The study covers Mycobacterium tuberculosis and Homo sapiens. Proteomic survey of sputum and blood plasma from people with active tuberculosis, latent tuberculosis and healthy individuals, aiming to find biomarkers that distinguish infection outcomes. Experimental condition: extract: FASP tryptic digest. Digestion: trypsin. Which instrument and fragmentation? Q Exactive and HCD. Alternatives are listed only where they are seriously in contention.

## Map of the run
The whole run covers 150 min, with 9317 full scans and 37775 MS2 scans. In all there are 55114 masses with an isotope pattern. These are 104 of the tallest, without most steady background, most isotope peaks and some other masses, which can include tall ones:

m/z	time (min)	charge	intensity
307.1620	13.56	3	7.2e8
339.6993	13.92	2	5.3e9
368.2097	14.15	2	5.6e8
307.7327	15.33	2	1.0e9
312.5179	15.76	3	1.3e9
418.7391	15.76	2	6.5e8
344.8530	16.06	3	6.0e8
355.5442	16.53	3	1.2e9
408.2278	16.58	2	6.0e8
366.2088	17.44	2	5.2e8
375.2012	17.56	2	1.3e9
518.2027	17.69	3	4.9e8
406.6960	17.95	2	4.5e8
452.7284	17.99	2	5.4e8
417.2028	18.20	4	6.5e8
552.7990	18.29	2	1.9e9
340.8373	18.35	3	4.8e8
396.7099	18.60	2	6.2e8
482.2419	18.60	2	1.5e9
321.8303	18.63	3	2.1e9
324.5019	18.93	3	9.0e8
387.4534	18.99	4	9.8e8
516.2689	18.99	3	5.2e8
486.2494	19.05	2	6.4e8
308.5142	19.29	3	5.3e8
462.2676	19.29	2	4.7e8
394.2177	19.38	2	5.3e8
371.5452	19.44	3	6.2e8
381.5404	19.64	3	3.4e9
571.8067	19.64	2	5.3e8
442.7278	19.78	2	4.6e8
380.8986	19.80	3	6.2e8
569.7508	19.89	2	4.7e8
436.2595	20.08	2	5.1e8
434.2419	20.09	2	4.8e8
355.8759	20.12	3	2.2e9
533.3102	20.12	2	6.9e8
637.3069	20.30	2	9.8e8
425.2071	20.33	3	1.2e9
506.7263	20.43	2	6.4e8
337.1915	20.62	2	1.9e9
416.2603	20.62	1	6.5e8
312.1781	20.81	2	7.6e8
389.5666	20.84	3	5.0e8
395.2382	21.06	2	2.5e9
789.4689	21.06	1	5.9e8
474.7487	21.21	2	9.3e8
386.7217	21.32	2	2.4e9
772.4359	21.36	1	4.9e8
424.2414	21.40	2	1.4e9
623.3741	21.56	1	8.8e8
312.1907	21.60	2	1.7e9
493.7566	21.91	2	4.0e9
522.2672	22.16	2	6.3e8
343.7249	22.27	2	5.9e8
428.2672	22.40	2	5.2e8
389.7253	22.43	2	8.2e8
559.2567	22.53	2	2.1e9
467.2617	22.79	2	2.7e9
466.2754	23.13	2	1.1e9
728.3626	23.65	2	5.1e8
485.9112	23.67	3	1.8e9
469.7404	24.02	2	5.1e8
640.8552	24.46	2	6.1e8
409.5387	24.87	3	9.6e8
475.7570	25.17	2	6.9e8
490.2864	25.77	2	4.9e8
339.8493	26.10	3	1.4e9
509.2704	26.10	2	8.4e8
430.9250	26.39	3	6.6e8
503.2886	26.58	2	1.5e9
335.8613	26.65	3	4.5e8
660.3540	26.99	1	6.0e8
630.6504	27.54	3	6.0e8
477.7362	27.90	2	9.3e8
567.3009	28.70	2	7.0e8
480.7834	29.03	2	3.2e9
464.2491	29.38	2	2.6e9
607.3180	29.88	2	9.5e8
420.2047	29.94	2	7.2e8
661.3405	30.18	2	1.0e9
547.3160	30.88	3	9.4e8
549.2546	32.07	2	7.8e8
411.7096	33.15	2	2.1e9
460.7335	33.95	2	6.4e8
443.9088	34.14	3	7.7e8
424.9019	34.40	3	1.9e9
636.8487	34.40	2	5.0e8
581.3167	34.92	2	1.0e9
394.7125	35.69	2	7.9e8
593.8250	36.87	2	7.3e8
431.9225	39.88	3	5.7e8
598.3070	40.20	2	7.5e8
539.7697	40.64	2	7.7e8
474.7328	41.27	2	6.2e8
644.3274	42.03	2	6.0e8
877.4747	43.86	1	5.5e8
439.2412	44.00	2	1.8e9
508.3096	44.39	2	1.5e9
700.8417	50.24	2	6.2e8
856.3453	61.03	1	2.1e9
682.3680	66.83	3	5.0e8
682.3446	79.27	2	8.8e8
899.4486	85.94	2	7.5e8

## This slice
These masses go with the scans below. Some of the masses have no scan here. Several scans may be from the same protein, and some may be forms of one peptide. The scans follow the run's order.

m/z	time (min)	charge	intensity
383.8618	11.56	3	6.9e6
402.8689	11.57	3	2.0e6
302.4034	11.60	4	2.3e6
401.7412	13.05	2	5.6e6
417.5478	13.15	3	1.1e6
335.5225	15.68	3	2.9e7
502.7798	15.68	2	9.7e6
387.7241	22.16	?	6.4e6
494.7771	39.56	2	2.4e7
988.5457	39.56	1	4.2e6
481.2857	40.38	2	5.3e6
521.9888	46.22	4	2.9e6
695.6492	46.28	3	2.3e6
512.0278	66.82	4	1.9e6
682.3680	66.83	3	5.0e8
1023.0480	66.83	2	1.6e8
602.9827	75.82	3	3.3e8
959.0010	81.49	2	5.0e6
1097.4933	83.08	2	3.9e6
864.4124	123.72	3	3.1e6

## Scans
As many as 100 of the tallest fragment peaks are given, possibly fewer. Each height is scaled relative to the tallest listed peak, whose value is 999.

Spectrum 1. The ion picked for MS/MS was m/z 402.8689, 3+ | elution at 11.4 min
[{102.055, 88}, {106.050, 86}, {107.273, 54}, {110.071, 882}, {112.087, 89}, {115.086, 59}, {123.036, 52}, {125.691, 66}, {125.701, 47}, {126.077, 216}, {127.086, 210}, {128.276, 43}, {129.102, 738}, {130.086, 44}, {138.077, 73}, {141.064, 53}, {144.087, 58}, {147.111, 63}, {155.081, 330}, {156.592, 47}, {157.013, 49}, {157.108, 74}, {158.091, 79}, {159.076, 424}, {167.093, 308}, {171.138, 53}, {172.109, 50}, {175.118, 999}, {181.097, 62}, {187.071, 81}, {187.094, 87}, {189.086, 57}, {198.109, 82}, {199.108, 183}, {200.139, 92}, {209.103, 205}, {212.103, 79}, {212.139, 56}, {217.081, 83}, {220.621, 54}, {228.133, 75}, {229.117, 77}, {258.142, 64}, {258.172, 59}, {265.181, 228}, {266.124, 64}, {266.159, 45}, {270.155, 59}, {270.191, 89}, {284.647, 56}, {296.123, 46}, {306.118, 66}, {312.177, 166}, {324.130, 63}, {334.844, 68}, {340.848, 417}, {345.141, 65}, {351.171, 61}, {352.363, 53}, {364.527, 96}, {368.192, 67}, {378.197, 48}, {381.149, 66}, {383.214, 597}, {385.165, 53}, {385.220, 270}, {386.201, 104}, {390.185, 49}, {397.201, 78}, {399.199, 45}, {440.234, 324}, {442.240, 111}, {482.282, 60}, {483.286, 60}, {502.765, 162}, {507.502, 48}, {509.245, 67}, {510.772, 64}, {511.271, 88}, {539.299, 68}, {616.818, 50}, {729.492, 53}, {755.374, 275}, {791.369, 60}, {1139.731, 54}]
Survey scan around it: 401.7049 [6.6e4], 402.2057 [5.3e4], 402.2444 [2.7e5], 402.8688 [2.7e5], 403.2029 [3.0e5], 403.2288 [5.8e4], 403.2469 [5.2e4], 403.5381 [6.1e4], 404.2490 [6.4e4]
What each peak is: none made
Candidates, best first: no confident match

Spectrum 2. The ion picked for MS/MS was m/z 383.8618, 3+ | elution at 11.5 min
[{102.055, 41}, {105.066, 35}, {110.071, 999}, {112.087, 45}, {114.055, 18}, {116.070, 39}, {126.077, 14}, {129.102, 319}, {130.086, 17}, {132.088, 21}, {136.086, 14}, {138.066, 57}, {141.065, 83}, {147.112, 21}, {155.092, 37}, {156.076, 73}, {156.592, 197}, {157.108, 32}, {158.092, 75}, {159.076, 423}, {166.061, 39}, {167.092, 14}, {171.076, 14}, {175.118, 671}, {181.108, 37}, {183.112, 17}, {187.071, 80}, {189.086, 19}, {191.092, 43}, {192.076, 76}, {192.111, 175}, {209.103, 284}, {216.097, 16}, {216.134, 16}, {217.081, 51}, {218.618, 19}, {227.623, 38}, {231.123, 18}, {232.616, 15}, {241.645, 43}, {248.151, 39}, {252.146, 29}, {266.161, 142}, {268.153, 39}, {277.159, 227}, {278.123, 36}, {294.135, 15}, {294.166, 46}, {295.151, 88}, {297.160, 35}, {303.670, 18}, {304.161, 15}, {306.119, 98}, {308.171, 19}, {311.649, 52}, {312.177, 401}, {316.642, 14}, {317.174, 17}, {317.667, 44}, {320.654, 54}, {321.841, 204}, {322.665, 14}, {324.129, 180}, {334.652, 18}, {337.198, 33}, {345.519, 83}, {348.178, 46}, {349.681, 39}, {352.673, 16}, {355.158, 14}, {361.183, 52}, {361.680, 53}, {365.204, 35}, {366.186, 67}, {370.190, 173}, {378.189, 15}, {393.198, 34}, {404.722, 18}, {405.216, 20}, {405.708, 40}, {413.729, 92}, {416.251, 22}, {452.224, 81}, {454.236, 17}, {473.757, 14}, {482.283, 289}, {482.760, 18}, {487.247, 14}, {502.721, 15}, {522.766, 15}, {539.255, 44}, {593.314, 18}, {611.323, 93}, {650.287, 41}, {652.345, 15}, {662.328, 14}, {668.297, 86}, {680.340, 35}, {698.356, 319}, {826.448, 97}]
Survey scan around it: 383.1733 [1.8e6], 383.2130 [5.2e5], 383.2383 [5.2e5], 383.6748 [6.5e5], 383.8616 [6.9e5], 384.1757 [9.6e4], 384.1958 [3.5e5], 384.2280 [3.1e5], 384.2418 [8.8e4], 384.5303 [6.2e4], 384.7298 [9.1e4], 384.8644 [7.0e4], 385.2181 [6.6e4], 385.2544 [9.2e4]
What each peak is: 175.118 y1; 312.177 y2; 156.592 y2++; 192.111 y3++; 482.283 y4; 241.645 y4++; 611.323 y5; 698.356 y6; 349.681 y6++; 826.448 y7; 413.729 y7++; 321.841 y8+++; 345.519 y9+++; 187.071 b2; 324.129 b3; 452.224 b4; 539.255 b5; 668.297 b6; 334.652 b6++; 157.108 y1-H2O; 158.092 y1-NH3; 294.166 y2-H2O; 295.151 y2-NH3; 365.204 y3-H2O; 366.186 y3-NH3; 593.314 y5-H2O; 297.160 y5-H2O++; 680.340 y6-H2O; 404.722 y7-H2O++; 405.216 y7-NH3++; 306.119 b3-H2O; 650.287 b6-H2O; 159.076 a2; 378.189 p-NH3+++; 181.108 int. AH-CO; 189.086 int. SE-CO; 209.103 int. AH; 216.134 int. KS; 217.081 int. SE; 266.161 int. HK; 308.171 int. VAH; 337.198 int. AHK; 102.055 imm. E; 110.071 imm. H; 112.087 imm. R-NH3
Candidates, best first:
1. DAHKSEVAHR | almost certain
From: Albumin (ALB, P02768)

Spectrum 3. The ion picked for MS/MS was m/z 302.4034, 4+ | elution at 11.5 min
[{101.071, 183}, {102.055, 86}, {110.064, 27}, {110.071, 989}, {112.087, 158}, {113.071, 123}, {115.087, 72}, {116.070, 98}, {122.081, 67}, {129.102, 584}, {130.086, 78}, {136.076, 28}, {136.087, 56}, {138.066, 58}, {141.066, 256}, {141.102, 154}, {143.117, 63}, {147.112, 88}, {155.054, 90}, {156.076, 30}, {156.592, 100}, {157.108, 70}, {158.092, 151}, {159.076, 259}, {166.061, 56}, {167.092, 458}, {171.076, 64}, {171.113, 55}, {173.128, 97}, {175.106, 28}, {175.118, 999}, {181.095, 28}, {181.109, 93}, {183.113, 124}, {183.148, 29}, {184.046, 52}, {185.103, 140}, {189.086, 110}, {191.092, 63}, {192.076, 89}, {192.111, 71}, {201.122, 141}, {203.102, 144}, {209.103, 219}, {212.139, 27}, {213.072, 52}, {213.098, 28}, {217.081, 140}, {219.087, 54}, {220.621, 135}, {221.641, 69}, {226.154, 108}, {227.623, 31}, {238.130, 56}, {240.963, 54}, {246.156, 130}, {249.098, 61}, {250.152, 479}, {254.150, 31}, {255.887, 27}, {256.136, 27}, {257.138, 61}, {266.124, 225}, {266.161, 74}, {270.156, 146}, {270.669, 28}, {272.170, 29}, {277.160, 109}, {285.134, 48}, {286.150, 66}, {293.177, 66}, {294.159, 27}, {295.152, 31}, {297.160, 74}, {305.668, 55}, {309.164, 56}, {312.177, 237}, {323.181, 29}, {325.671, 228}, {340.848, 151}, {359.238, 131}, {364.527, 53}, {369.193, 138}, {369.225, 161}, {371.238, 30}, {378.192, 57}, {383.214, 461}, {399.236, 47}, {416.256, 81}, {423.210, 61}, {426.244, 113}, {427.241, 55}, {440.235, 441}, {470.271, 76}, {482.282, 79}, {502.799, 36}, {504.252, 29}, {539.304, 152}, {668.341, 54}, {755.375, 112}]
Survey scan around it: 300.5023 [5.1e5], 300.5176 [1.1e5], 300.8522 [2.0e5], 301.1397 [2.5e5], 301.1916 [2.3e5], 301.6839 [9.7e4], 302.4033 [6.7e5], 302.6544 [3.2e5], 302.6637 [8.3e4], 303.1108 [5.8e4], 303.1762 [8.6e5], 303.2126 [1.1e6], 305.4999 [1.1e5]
Relative to scan 2, the neutral mass is about 57.02 Da heavier. The peaks in common include that scan's y1. Moved by the same mass, divided by the ion's charge: scan 2's y2 to 369.193, y2++ to 185.103, y3++ to 220.621, y4 to 539.304, y4++ to 270.156.
What each peak is: 175.118 y1; 369.193 y2; 185.103 y2++; 440.235 y3; 220.621 y3++; 539.304 y4; 270.156 y4++; 668.341 y5; 755.375 y6; 378.192 y6++; 340.848 y8+++; 255.887 y8++++; 364.527 y9+++; 157.108 y1-H2O; 158.092 y1-NH3; 423.210 y3-NH3; 325.671 y5-H2O++; 159.076 a2; 102.055 imm. E; 110.071 imm. H; 112.087 imm. R-NH3; 256.136 y8++++ 13C
Candidates, best first:
1. DAHKSEVAH[+57.0215]R | about even
From: Albumin (ALB, P02768), if the peptide is right

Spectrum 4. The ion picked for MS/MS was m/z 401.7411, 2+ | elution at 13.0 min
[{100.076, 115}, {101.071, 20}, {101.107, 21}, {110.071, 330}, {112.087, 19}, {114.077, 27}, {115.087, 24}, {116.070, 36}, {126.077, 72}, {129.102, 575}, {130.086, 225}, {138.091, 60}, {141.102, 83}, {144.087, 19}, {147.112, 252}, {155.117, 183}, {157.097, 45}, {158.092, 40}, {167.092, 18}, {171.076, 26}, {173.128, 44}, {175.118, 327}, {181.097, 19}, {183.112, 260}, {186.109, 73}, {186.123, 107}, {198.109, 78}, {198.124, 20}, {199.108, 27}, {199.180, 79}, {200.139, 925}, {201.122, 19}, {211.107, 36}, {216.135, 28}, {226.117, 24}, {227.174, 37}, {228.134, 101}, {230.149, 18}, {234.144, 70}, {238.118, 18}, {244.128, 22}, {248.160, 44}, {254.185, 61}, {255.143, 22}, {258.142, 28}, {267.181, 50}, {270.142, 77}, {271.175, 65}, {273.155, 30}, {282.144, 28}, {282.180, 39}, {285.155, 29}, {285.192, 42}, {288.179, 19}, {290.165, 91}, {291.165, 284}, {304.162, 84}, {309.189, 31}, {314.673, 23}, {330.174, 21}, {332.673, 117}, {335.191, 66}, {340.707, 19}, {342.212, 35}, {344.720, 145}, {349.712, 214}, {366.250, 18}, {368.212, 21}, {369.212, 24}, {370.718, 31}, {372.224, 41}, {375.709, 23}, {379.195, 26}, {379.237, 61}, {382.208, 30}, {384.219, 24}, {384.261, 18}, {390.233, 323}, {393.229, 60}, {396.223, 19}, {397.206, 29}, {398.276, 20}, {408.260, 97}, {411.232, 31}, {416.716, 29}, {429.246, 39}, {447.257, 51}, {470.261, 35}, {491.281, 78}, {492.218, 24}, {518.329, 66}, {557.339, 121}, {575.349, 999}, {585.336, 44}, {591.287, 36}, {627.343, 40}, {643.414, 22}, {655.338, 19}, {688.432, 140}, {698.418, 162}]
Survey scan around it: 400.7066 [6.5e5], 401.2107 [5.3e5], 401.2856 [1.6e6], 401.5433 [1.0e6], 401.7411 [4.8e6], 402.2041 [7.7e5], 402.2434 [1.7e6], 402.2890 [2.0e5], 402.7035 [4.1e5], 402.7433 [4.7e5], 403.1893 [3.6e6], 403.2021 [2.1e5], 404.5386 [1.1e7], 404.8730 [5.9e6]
What each peak is: 147.112 y1; 234.144 y2; 291.165 y3; 390.233 y4; 518.329 y5; 575.349 y6; 288.179 y6++; 688.432 y7; 344.720 y7++; 228.134 b2; 285.155 b3; 129.102 y1-H2O; 130.086 y1-NH3; 216.135 y2-H2O; 273.155 y3-H2O; 372.224 y4-H2O; 557.339 y6-H2O; 211.107 b2-NH3; 396.223 b4-NH3; 198.124 b4-H2O++; 200.139 a2; 393.229 p-NH3++; 157.097 int. VG; 186.123 int. GK; 226.117 int. VGS-H2O; 244.128 int. VGS; 285.192 int. GKV; 342.212 int. GKVG; 398.276 int. LGKV; 101.107 imm. K
Candidates, best first:
1. NLGKVGSK | almost certain
From: Albumin (ALB, P02768)

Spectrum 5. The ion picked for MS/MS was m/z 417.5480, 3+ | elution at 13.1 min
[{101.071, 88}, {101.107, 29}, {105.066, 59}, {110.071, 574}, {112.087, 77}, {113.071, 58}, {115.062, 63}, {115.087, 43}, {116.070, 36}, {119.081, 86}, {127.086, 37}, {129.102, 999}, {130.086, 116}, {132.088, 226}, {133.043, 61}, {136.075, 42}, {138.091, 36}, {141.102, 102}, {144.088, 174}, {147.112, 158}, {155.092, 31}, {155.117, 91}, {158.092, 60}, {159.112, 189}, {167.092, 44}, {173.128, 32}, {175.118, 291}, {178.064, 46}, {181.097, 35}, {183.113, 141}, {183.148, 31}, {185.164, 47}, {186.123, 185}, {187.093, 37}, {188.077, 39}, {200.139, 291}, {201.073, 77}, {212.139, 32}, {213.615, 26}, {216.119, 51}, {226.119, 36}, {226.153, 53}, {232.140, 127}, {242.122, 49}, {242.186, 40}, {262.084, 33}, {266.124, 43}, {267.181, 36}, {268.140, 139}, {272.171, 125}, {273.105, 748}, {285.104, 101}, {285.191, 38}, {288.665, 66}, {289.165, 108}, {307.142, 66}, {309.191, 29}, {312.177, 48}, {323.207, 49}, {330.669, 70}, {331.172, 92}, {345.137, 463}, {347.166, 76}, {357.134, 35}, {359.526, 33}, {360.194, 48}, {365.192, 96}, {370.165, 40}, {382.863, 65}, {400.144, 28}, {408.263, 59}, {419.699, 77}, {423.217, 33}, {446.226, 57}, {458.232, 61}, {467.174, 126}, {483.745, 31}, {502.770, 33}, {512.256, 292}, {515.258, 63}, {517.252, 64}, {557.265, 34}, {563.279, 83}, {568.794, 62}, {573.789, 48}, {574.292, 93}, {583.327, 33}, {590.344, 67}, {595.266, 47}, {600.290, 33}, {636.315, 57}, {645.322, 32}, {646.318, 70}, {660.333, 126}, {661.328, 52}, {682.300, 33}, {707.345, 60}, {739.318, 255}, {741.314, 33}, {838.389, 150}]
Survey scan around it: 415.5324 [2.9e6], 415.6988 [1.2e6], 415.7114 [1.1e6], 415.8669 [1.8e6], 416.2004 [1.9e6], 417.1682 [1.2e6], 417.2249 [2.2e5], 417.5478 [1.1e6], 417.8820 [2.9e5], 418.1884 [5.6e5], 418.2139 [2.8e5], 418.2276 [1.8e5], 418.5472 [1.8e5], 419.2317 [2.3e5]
Against scan 4, the neutral mass is about 448.15 Da heavier. Recurring here: that scan's y1. Moved by the same mass, divided by the ion's charge: that scan's y2 to 682.300 (y5 here), y3 to 739.318 (y6 here), y4 to 838.389 (y7 here), y6++ to 512.256 (y9++ here), y7++ to 568.794 (y10++ here).
What each peak is: 147.112 y1; 307.142 y2; 467.174 y3; 595.266 y4; 682.300 y5; 739.318 y6; 370.165 y6++; 838.389 y7; 419.699 y7++; 483.745 y8++; 512.256 y9++; 568.794 y10++; 129.102 y1-H2O; 130.086 y1-NH3; 200.139 a2; 101.107 imm. K; 133.043 imm. C(cam)
Candidates, best first:
1. NLGKVGSKC[+57.0215]C[+57.0215]K | almost certain
From: Albumin (ALB, P02768)

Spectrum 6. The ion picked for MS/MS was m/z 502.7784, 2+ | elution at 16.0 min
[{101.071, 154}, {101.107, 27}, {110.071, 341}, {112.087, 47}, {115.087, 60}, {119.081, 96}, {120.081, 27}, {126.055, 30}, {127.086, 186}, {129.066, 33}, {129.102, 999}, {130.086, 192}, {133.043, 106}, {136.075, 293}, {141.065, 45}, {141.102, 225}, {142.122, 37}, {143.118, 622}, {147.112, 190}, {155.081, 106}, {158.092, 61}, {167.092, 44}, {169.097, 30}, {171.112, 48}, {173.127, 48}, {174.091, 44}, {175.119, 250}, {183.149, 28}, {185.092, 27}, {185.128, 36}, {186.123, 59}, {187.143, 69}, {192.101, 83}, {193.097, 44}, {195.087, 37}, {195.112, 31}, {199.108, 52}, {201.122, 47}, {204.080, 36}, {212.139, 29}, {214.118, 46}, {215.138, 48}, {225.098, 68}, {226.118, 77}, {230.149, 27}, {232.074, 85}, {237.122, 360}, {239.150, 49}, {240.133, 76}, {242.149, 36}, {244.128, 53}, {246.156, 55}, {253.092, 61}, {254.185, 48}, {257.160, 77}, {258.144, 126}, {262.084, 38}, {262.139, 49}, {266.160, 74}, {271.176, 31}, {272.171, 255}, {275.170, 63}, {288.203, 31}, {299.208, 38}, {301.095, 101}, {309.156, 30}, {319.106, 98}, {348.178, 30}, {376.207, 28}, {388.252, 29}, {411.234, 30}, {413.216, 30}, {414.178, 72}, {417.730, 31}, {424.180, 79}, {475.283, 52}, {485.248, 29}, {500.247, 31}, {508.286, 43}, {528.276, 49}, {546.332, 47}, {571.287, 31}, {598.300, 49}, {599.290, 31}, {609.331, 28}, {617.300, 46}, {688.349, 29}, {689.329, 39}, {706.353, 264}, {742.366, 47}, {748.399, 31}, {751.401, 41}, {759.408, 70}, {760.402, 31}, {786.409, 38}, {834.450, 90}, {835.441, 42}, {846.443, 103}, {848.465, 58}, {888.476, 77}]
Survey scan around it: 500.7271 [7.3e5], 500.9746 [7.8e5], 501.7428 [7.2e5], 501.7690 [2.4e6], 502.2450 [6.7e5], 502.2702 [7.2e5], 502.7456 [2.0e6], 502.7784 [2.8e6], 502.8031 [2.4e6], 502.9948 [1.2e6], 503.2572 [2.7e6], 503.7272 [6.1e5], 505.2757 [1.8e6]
What each peak is: 147.112 y1; 275.170 y2; 388.252 y3; 475.283 y4; 546.332 y5; 706.353 y6; 834.450 y7; 417.730 y7++; 171.112 b1; 299.208 b2; 617.300 b5; 309.156 b5++; 129.102 y1-H2O; 130.086 y1-NH3; 257.160 y2-H2O; 258.144 y2-NH3; 688.349 y6-H2O; 689.329 y6-NH3; 599.290 b5-H2O; 143.118 a1; 301.095 int. C[+57.0215]AS-H2O; 319.106 int. C[+57.0215]AS; 101.071 imm. Q; 101.107 imm. K; 133.043 imm. C(cam)
Candidates, best first:
1. [+57.0215]-LKC[+57.0215]ASLQK | highly likely
From: Albumin (ALB, P02768)

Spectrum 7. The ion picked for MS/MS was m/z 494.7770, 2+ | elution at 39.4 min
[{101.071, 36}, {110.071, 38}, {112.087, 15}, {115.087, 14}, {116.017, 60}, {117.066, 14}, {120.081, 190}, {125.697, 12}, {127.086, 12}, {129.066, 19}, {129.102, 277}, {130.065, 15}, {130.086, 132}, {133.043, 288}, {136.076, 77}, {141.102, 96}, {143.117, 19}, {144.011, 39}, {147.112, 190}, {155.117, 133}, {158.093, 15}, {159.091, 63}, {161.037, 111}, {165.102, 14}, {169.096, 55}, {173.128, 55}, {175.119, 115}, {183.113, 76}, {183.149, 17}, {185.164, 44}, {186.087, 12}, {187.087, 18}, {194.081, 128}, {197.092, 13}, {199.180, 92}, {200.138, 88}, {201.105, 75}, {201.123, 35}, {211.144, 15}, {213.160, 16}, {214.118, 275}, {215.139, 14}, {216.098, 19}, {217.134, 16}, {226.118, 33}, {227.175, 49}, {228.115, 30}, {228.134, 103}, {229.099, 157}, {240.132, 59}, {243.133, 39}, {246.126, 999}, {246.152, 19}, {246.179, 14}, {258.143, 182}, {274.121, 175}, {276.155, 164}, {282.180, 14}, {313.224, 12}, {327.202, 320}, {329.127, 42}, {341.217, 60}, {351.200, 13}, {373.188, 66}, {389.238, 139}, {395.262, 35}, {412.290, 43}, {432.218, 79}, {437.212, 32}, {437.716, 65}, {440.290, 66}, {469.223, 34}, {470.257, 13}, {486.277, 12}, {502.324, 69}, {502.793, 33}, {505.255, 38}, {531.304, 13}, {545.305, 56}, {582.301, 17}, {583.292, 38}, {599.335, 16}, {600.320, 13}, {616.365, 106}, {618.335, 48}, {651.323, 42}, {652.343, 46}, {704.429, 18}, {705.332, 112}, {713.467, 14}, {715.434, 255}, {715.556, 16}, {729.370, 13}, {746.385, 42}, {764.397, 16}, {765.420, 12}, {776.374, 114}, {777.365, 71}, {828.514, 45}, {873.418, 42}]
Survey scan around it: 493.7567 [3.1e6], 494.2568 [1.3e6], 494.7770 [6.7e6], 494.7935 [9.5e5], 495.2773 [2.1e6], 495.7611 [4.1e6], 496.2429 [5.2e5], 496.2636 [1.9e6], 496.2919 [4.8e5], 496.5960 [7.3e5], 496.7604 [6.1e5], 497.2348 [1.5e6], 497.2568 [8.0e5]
What each peak is: 147.112 y1; 276.155 y2; 389.238 y3; 502.324 y4; 616.365 y5; 715.434 y6; 828.514 y7; 274.121 b2; 373.188 b3; 600.320 b5; 129.102 y1-H2O; 130.086 y1-NH3; 258.143 y2-H2O; 599.335 y5-NH3; 469.223 b4-H2O; 582.301 b5-H2O; 583.292 b5-NH3; 133.043 a1; 246.126 a2; 327.202 int. LVN; 341.217 int. NLI; 470.257 int. NLIE
Candidates, best first:
1. C[+57.0215]LVNLIEK | almost certain
From: Complement factor B (CFB, P00751)
Further peaks fit a co-eluting peptide: IPAC[+57.0215]IAGER, charge 2, m/z 493.76; its peaks: 175.119 y1; 211.144 b2; 282.180 b3; 432.218 y4; 545.305 y5; 705.332 y6; 776.374 y7; 873.418 y8

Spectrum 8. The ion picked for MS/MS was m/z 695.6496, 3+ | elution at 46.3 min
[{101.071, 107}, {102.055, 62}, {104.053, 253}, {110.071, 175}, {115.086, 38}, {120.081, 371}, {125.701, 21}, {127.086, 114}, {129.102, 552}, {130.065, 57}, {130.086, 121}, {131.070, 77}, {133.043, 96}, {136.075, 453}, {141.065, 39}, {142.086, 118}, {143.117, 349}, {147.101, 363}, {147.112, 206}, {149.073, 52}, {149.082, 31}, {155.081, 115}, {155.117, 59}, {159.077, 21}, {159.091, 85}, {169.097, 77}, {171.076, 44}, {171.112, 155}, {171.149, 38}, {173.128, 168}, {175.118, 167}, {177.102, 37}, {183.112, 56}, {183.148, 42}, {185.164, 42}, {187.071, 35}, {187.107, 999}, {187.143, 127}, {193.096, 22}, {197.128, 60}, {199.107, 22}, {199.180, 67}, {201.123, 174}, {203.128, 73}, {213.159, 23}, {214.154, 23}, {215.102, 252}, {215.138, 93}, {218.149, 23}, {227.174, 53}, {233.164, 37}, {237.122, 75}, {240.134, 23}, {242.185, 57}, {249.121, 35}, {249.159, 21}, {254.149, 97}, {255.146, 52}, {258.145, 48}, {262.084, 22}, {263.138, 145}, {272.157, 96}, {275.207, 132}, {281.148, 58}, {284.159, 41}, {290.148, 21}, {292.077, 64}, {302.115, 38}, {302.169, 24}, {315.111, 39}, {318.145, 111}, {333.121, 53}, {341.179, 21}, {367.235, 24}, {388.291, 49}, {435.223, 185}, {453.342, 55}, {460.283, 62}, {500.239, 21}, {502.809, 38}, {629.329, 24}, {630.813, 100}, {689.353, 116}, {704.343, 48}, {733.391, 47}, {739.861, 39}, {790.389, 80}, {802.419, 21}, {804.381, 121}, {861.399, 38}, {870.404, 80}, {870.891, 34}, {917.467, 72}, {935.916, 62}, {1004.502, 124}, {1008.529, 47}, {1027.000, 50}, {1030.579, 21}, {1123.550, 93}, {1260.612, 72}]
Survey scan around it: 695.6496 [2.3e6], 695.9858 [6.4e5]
What each peak is: 147.112 y1; 275.207 y2; 388.291 y3; 1008.529 y8; 1123.550 y9; 1260.612 y10; 630.813 y10++; 704.343 y11++; 739.861 y12++; 790.389 y13++; 870.404 y14++; 935.916 y15++; 215.102 b2; 129.102 y1-H2O; 130.086 y1-NH3; 861.399 y14-H2O++; 187.107 a2; 318.145 a3; 315.111 int. C[+57.0215]TA-H2O; 333.121 int. C[+57.0215]TA; 102.055 imm. E; 104.053 imm. M; 110.071 imm. H; 120.081 imm. F; 133.043 imm. C(cam)
Candidates, best first:
1. DVMC[+57.0215]TAFHDNEETFLKK | almost certain
From: Albumin (ALB, P02768)

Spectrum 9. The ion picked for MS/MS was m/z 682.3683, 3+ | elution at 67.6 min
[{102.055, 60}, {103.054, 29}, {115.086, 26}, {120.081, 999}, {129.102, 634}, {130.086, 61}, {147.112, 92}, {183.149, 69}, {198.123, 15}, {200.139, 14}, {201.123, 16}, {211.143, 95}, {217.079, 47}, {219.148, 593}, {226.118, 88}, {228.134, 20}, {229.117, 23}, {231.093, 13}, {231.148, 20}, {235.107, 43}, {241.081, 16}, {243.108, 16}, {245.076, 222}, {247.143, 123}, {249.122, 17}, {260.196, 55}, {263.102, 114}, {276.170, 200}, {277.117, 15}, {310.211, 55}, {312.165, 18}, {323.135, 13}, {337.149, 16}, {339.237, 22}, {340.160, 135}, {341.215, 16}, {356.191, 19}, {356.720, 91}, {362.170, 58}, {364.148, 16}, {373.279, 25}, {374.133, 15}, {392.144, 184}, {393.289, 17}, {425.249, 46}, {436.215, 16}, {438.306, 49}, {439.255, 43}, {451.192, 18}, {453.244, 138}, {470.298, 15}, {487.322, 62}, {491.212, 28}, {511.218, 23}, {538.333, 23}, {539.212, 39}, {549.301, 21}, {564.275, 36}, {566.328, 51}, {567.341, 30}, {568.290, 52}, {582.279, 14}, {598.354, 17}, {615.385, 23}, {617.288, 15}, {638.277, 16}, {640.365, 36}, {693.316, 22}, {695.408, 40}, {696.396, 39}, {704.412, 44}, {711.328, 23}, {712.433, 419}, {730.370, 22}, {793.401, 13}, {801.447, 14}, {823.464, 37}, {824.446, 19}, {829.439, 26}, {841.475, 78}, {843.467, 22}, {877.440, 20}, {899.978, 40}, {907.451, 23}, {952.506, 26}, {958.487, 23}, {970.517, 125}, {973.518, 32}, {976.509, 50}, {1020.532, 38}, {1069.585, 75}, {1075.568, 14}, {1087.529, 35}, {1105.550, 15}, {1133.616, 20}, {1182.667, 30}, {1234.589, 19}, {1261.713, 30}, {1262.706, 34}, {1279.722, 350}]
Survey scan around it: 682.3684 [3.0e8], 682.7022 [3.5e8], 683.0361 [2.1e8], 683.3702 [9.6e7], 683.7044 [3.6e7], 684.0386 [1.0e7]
What each peak is: 147.112 y1; 260.196 y2; 373.279 y3; 487.322 y4; 615.385 y5; 712.433 y6; 356.720 y6++; 841.475 y7; 970.517 y8; 1069.585 y9; 1182.667 y10; 1279.722 y11; 640.365 y11++; 704.412 y12++; 899.978 y15++; 973.518 y16++; 247.143 b2; 362.170 b3; 491.212 b4; 638.277 b5; 976.509 b8; 1075.568 b9; 129.102 y1-H2O; 130.086 y1-NH3; 470.298 y4-NH3; 598.354 y5-NH3; 695.408 y6-NH3; 823.464 y7-H2O; 824.446 y7-NH3; 952.506 y8-H2O; 1261.713 y11-H2O; 219.148 a2; 183.149 int. PL-CO; 198.123 int. PQ-CO; 200.139 int. NL-CO; 201.123 int. VE-CO; 211.143 int. PL; 217.079 int. DE-CO; 226.118 int. PQ; 228.134 int. NL; 229.117 int. VE; 235.107 int. FD-CO; 243.108 int. QN; 245.076 int. DE; 249.122 int. EF-CO; 263.102 int. FD; 276.170 int. FK; 277.117 int. EF; 310.211 int. PLV; 339.237 int. KPL; 340.160 int. PQN; 341.215 int. NLI; 356.191 int. QNL; 374.133 int. FDE-H2O; 392.144 int. FDE; 438.306 int. KPLV; 439.255 int. PLVE; 453.244 int. PQNL; 539.212 int. FDEF; 566.328 int. PQNLI; 102.055 imm. E; 120.081 imm. F; 1262.706 y11-H2O 13C
Candidates, best first:
1. VFDEFKPLVEEPQNLIK | almost certain
From: Albumin (ALB, P02768)

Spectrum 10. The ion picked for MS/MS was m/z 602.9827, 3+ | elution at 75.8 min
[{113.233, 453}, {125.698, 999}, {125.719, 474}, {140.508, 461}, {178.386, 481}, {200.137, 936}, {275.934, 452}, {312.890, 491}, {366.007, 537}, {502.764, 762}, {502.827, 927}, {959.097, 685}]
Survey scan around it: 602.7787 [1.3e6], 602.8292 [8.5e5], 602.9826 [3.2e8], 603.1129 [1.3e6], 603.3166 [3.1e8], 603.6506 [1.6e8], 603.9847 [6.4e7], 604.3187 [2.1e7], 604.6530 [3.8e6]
What each peak is: none made
Candidates, best first: none found

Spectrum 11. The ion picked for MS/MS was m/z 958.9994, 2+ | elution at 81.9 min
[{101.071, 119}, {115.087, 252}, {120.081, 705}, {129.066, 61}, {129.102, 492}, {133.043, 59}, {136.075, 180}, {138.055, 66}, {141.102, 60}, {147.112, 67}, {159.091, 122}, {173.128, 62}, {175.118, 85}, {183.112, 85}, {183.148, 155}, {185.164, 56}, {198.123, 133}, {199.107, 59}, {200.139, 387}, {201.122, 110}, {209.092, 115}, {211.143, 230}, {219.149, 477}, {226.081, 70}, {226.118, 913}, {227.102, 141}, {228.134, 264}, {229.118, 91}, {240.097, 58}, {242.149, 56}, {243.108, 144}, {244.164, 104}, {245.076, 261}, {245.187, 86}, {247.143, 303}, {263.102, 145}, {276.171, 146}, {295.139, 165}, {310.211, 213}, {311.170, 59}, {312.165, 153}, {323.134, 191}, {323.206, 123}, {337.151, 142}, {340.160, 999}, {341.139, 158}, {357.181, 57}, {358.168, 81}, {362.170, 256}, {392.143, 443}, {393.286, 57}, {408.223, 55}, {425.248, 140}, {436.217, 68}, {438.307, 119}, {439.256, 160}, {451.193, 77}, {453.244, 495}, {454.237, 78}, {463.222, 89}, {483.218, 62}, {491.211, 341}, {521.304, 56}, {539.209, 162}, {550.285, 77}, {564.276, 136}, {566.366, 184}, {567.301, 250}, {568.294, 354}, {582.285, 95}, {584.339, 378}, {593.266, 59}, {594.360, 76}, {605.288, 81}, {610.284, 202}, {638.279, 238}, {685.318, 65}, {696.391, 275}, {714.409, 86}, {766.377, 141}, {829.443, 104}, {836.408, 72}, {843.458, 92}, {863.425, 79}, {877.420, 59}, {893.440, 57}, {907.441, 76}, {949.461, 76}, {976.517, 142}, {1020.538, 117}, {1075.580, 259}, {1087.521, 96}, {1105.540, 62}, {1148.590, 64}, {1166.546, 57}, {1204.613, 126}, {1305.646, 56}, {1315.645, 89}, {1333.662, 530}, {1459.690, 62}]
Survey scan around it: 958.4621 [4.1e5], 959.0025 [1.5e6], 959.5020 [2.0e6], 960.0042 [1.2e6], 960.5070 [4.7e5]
Compared with scan 9, the neutral mass is about 128.10 Da lighter. Shared peaks include scan 9's b2, b3, b4, b5, b8 and b9. Shifted by that mass: that scan's y3 to 245.187 (y2 here), y6 to 584.339 (y5 here).
What each peak is: 245.187 y2; 584.339 y5; 247.143 b2; 362.170 b3; 491.211 b4; 638.279 b5; 766.377 b6; 863.425 b7; 976.517 b8; 1075.580 b9; 1204.613 b10; 1333.662 b11; 1315.645 b11-H2O; 219.149 a2; 610.284 a5; 310.211 int. PLV; 340.160 int. PQN; 392.143 int. FDE; 438.307 int. KPLV; 439.256 int. PLVE; 453.244 int. PQNL; 539.209 int. FDEF; 568.294 int. PLVEE; 101.071 imm. Q; 120.081 imm. F
Candidates, best first:
1. VFDEFKPLVEEPQNLI | almost certain
From: Albumin (ALB, P02768)

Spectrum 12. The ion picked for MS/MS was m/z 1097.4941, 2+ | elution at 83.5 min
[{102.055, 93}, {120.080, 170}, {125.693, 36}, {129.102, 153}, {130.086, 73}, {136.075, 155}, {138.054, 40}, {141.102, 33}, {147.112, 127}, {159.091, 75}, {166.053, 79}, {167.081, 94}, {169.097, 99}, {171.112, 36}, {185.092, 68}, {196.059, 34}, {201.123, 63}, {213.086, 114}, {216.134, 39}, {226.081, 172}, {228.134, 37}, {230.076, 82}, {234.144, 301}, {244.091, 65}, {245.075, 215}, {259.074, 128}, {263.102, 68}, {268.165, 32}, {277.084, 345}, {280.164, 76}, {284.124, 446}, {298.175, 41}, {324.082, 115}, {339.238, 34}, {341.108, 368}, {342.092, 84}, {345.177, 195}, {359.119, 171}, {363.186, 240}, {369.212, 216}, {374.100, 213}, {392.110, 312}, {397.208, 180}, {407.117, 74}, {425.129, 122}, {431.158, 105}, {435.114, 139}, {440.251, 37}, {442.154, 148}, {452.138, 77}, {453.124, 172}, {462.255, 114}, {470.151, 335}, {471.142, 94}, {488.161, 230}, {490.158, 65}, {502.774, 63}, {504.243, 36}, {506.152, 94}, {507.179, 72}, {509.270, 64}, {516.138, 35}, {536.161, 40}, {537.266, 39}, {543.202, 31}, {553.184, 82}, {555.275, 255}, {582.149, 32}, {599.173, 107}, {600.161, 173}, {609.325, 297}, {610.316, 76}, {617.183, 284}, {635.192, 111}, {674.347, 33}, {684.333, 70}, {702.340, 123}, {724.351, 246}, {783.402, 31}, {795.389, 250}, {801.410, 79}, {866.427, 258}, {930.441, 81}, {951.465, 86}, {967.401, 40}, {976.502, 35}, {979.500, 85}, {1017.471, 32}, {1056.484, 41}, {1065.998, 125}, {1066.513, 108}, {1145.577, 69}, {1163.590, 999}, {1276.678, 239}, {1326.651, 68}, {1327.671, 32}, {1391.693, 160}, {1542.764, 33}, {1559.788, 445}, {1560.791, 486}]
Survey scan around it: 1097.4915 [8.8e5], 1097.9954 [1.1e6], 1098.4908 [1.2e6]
What each peak is: 147.112 y1; 234.144 y2; 363.186 y3; 462.255 y4; 609.325 y5; 724.351 y6; 795.389 y7; 866.427 y8; 979.500 y9; 1163.590 y11; 1276.678 y12; 1391.693 y13; 1559.788 y15; 244.091 b2; 359.119 b3; 488.161 b4; 635.192 b5; 129.102 y1-H2O; 130.086 y1-NH3; 216.134 y2-H2O; 345.177 y3-H2O; 1145.577 y11-H2O; 1542.764 y15-NH3; 226.081 b2-H2O; 341.108 b3-H2O; 342.092 b3-NH3; 470.151 b4-H2O; 471.142 b4-NH3; 617.183 b5-H2O; 967.401 b9-CH4SO; 102.055 a1; 141.102 int. PA-CO; 167.081 int. PS-H2O; 169.097 int. PA; 185.092 int. PS; 201.123 int. SL; 230.076 int. ND; 245.075 int. DE; 259.074 int. EM[+15.9949]-H2O; 263.102 int. DF; 277.084 int. EM[+15.9949]; 280.164 int. LPS-H2O; 284.124 int. PAD; 298.175 int. LPS; 369.212 int. PSLA; 374.100 int. DEM[+15.9949]-H2O; 392.110 int. DEM[+15.9949]; 397.208 int. PADL; 431.158 int. M[+15.9949]PAD; 440.251 int. PSLAA; 506.152 int. NDEM[+15.9949]; 555.275 int. PSLAAD; 120.080 imm. F; 1560.791 y15 13C
Candidates, best first:
1. ENDEM[+15.9949]PADLPSLAADFVESK | almost certain
From: Albumin (ALB, P02768)

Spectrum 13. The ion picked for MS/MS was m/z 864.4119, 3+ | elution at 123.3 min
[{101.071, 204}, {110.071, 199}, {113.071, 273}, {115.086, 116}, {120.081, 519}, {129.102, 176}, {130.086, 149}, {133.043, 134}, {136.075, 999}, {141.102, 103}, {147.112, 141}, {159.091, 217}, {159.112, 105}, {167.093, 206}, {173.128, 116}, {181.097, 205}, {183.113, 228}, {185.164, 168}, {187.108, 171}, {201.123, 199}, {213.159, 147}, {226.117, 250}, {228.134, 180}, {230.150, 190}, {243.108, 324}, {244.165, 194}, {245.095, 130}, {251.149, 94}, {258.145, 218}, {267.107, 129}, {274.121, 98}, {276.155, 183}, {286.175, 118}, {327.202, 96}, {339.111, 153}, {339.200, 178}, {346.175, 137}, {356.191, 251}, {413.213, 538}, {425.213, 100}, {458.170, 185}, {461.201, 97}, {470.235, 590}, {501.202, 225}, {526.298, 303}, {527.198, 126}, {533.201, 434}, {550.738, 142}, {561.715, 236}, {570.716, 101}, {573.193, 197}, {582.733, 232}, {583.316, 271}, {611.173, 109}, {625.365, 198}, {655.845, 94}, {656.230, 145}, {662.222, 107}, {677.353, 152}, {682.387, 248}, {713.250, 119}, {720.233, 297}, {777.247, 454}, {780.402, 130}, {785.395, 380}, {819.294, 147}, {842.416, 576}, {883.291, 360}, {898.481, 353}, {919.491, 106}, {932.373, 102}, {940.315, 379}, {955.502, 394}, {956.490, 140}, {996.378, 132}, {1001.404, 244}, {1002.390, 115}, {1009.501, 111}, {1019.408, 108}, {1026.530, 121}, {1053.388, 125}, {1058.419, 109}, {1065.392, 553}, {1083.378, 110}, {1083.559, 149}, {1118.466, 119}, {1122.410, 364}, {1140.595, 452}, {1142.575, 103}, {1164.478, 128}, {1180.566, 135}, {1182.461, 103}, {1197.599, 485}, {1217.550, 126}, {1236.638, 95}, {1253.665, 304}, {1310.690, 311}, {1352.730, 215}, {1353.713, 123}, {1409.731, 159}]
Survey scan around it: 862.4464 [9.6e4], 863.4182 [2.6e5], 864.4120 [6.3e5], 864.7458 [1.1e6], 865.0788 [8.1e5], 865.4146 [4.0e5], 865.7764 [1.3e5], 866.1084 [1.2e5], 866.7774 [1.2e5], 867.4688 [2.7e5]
What each peak is: none made
Candidates, best first: unknown

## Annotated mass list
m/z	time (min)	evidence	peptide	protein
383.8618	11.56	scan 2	DAHKSEVAHR	ALB
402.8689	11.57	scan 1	unknown	-
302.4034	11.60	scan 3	DAHKSEVAH[+57.0215]R (uncertain)	ALB, if the peptide is right
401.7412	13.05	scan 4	NLGKVGSK	ALB
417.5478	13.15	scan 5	NLGKVGSKC[+57.0215]C[+57.0215]K	ALB
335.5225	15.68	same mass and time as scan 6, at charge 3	[+57.0215]-LKC[+57.0215]ASLQK	ALB
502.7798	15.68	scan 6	[+57.0215]-LKC[+57.0215]ASLQK	ALB
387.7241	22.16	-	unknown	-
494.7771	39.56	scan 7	C[+57.0215]LVNLIEK	CFB
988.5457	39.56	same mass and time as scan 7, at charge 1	C[+57.0215]LVNLIEK	CFB
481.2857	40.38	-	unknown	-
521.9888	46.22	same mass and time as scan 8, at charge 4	DVMC[+57.0215]TAFHDNEETFLKK	ALB
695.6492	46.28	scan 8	DVMC[+57.0215]TAFHDNEETFLKK	ALB
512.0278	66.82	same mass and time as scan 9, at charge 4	VFDEFKPLVEEPQNLIK	ALB
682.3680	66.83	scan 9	VFDEFKPLVEEPQNLIK	ALB
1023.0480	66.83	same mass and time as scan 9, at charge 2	VFDEFKPLVEEPQNLIK	ALB
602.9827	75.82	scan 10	unknown	-
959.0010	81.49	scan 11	VFDEFKPLVEEPQNLI	ALB
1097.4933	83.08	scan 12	ENDEM[+15.9949]PADLPSLAADFVESK	ALB
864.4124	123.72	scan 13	unknown	-

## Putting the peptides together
- Scans 2, 4, 5, 6, 8, 9, 11 and 12: 8 peptides of Albumin (ALB, P02768). These scans cover residues 25-34, 145-161, 222-229, 318-337, 397-413 and 453-463 of its 609 residues. Scan 3 may belong here too.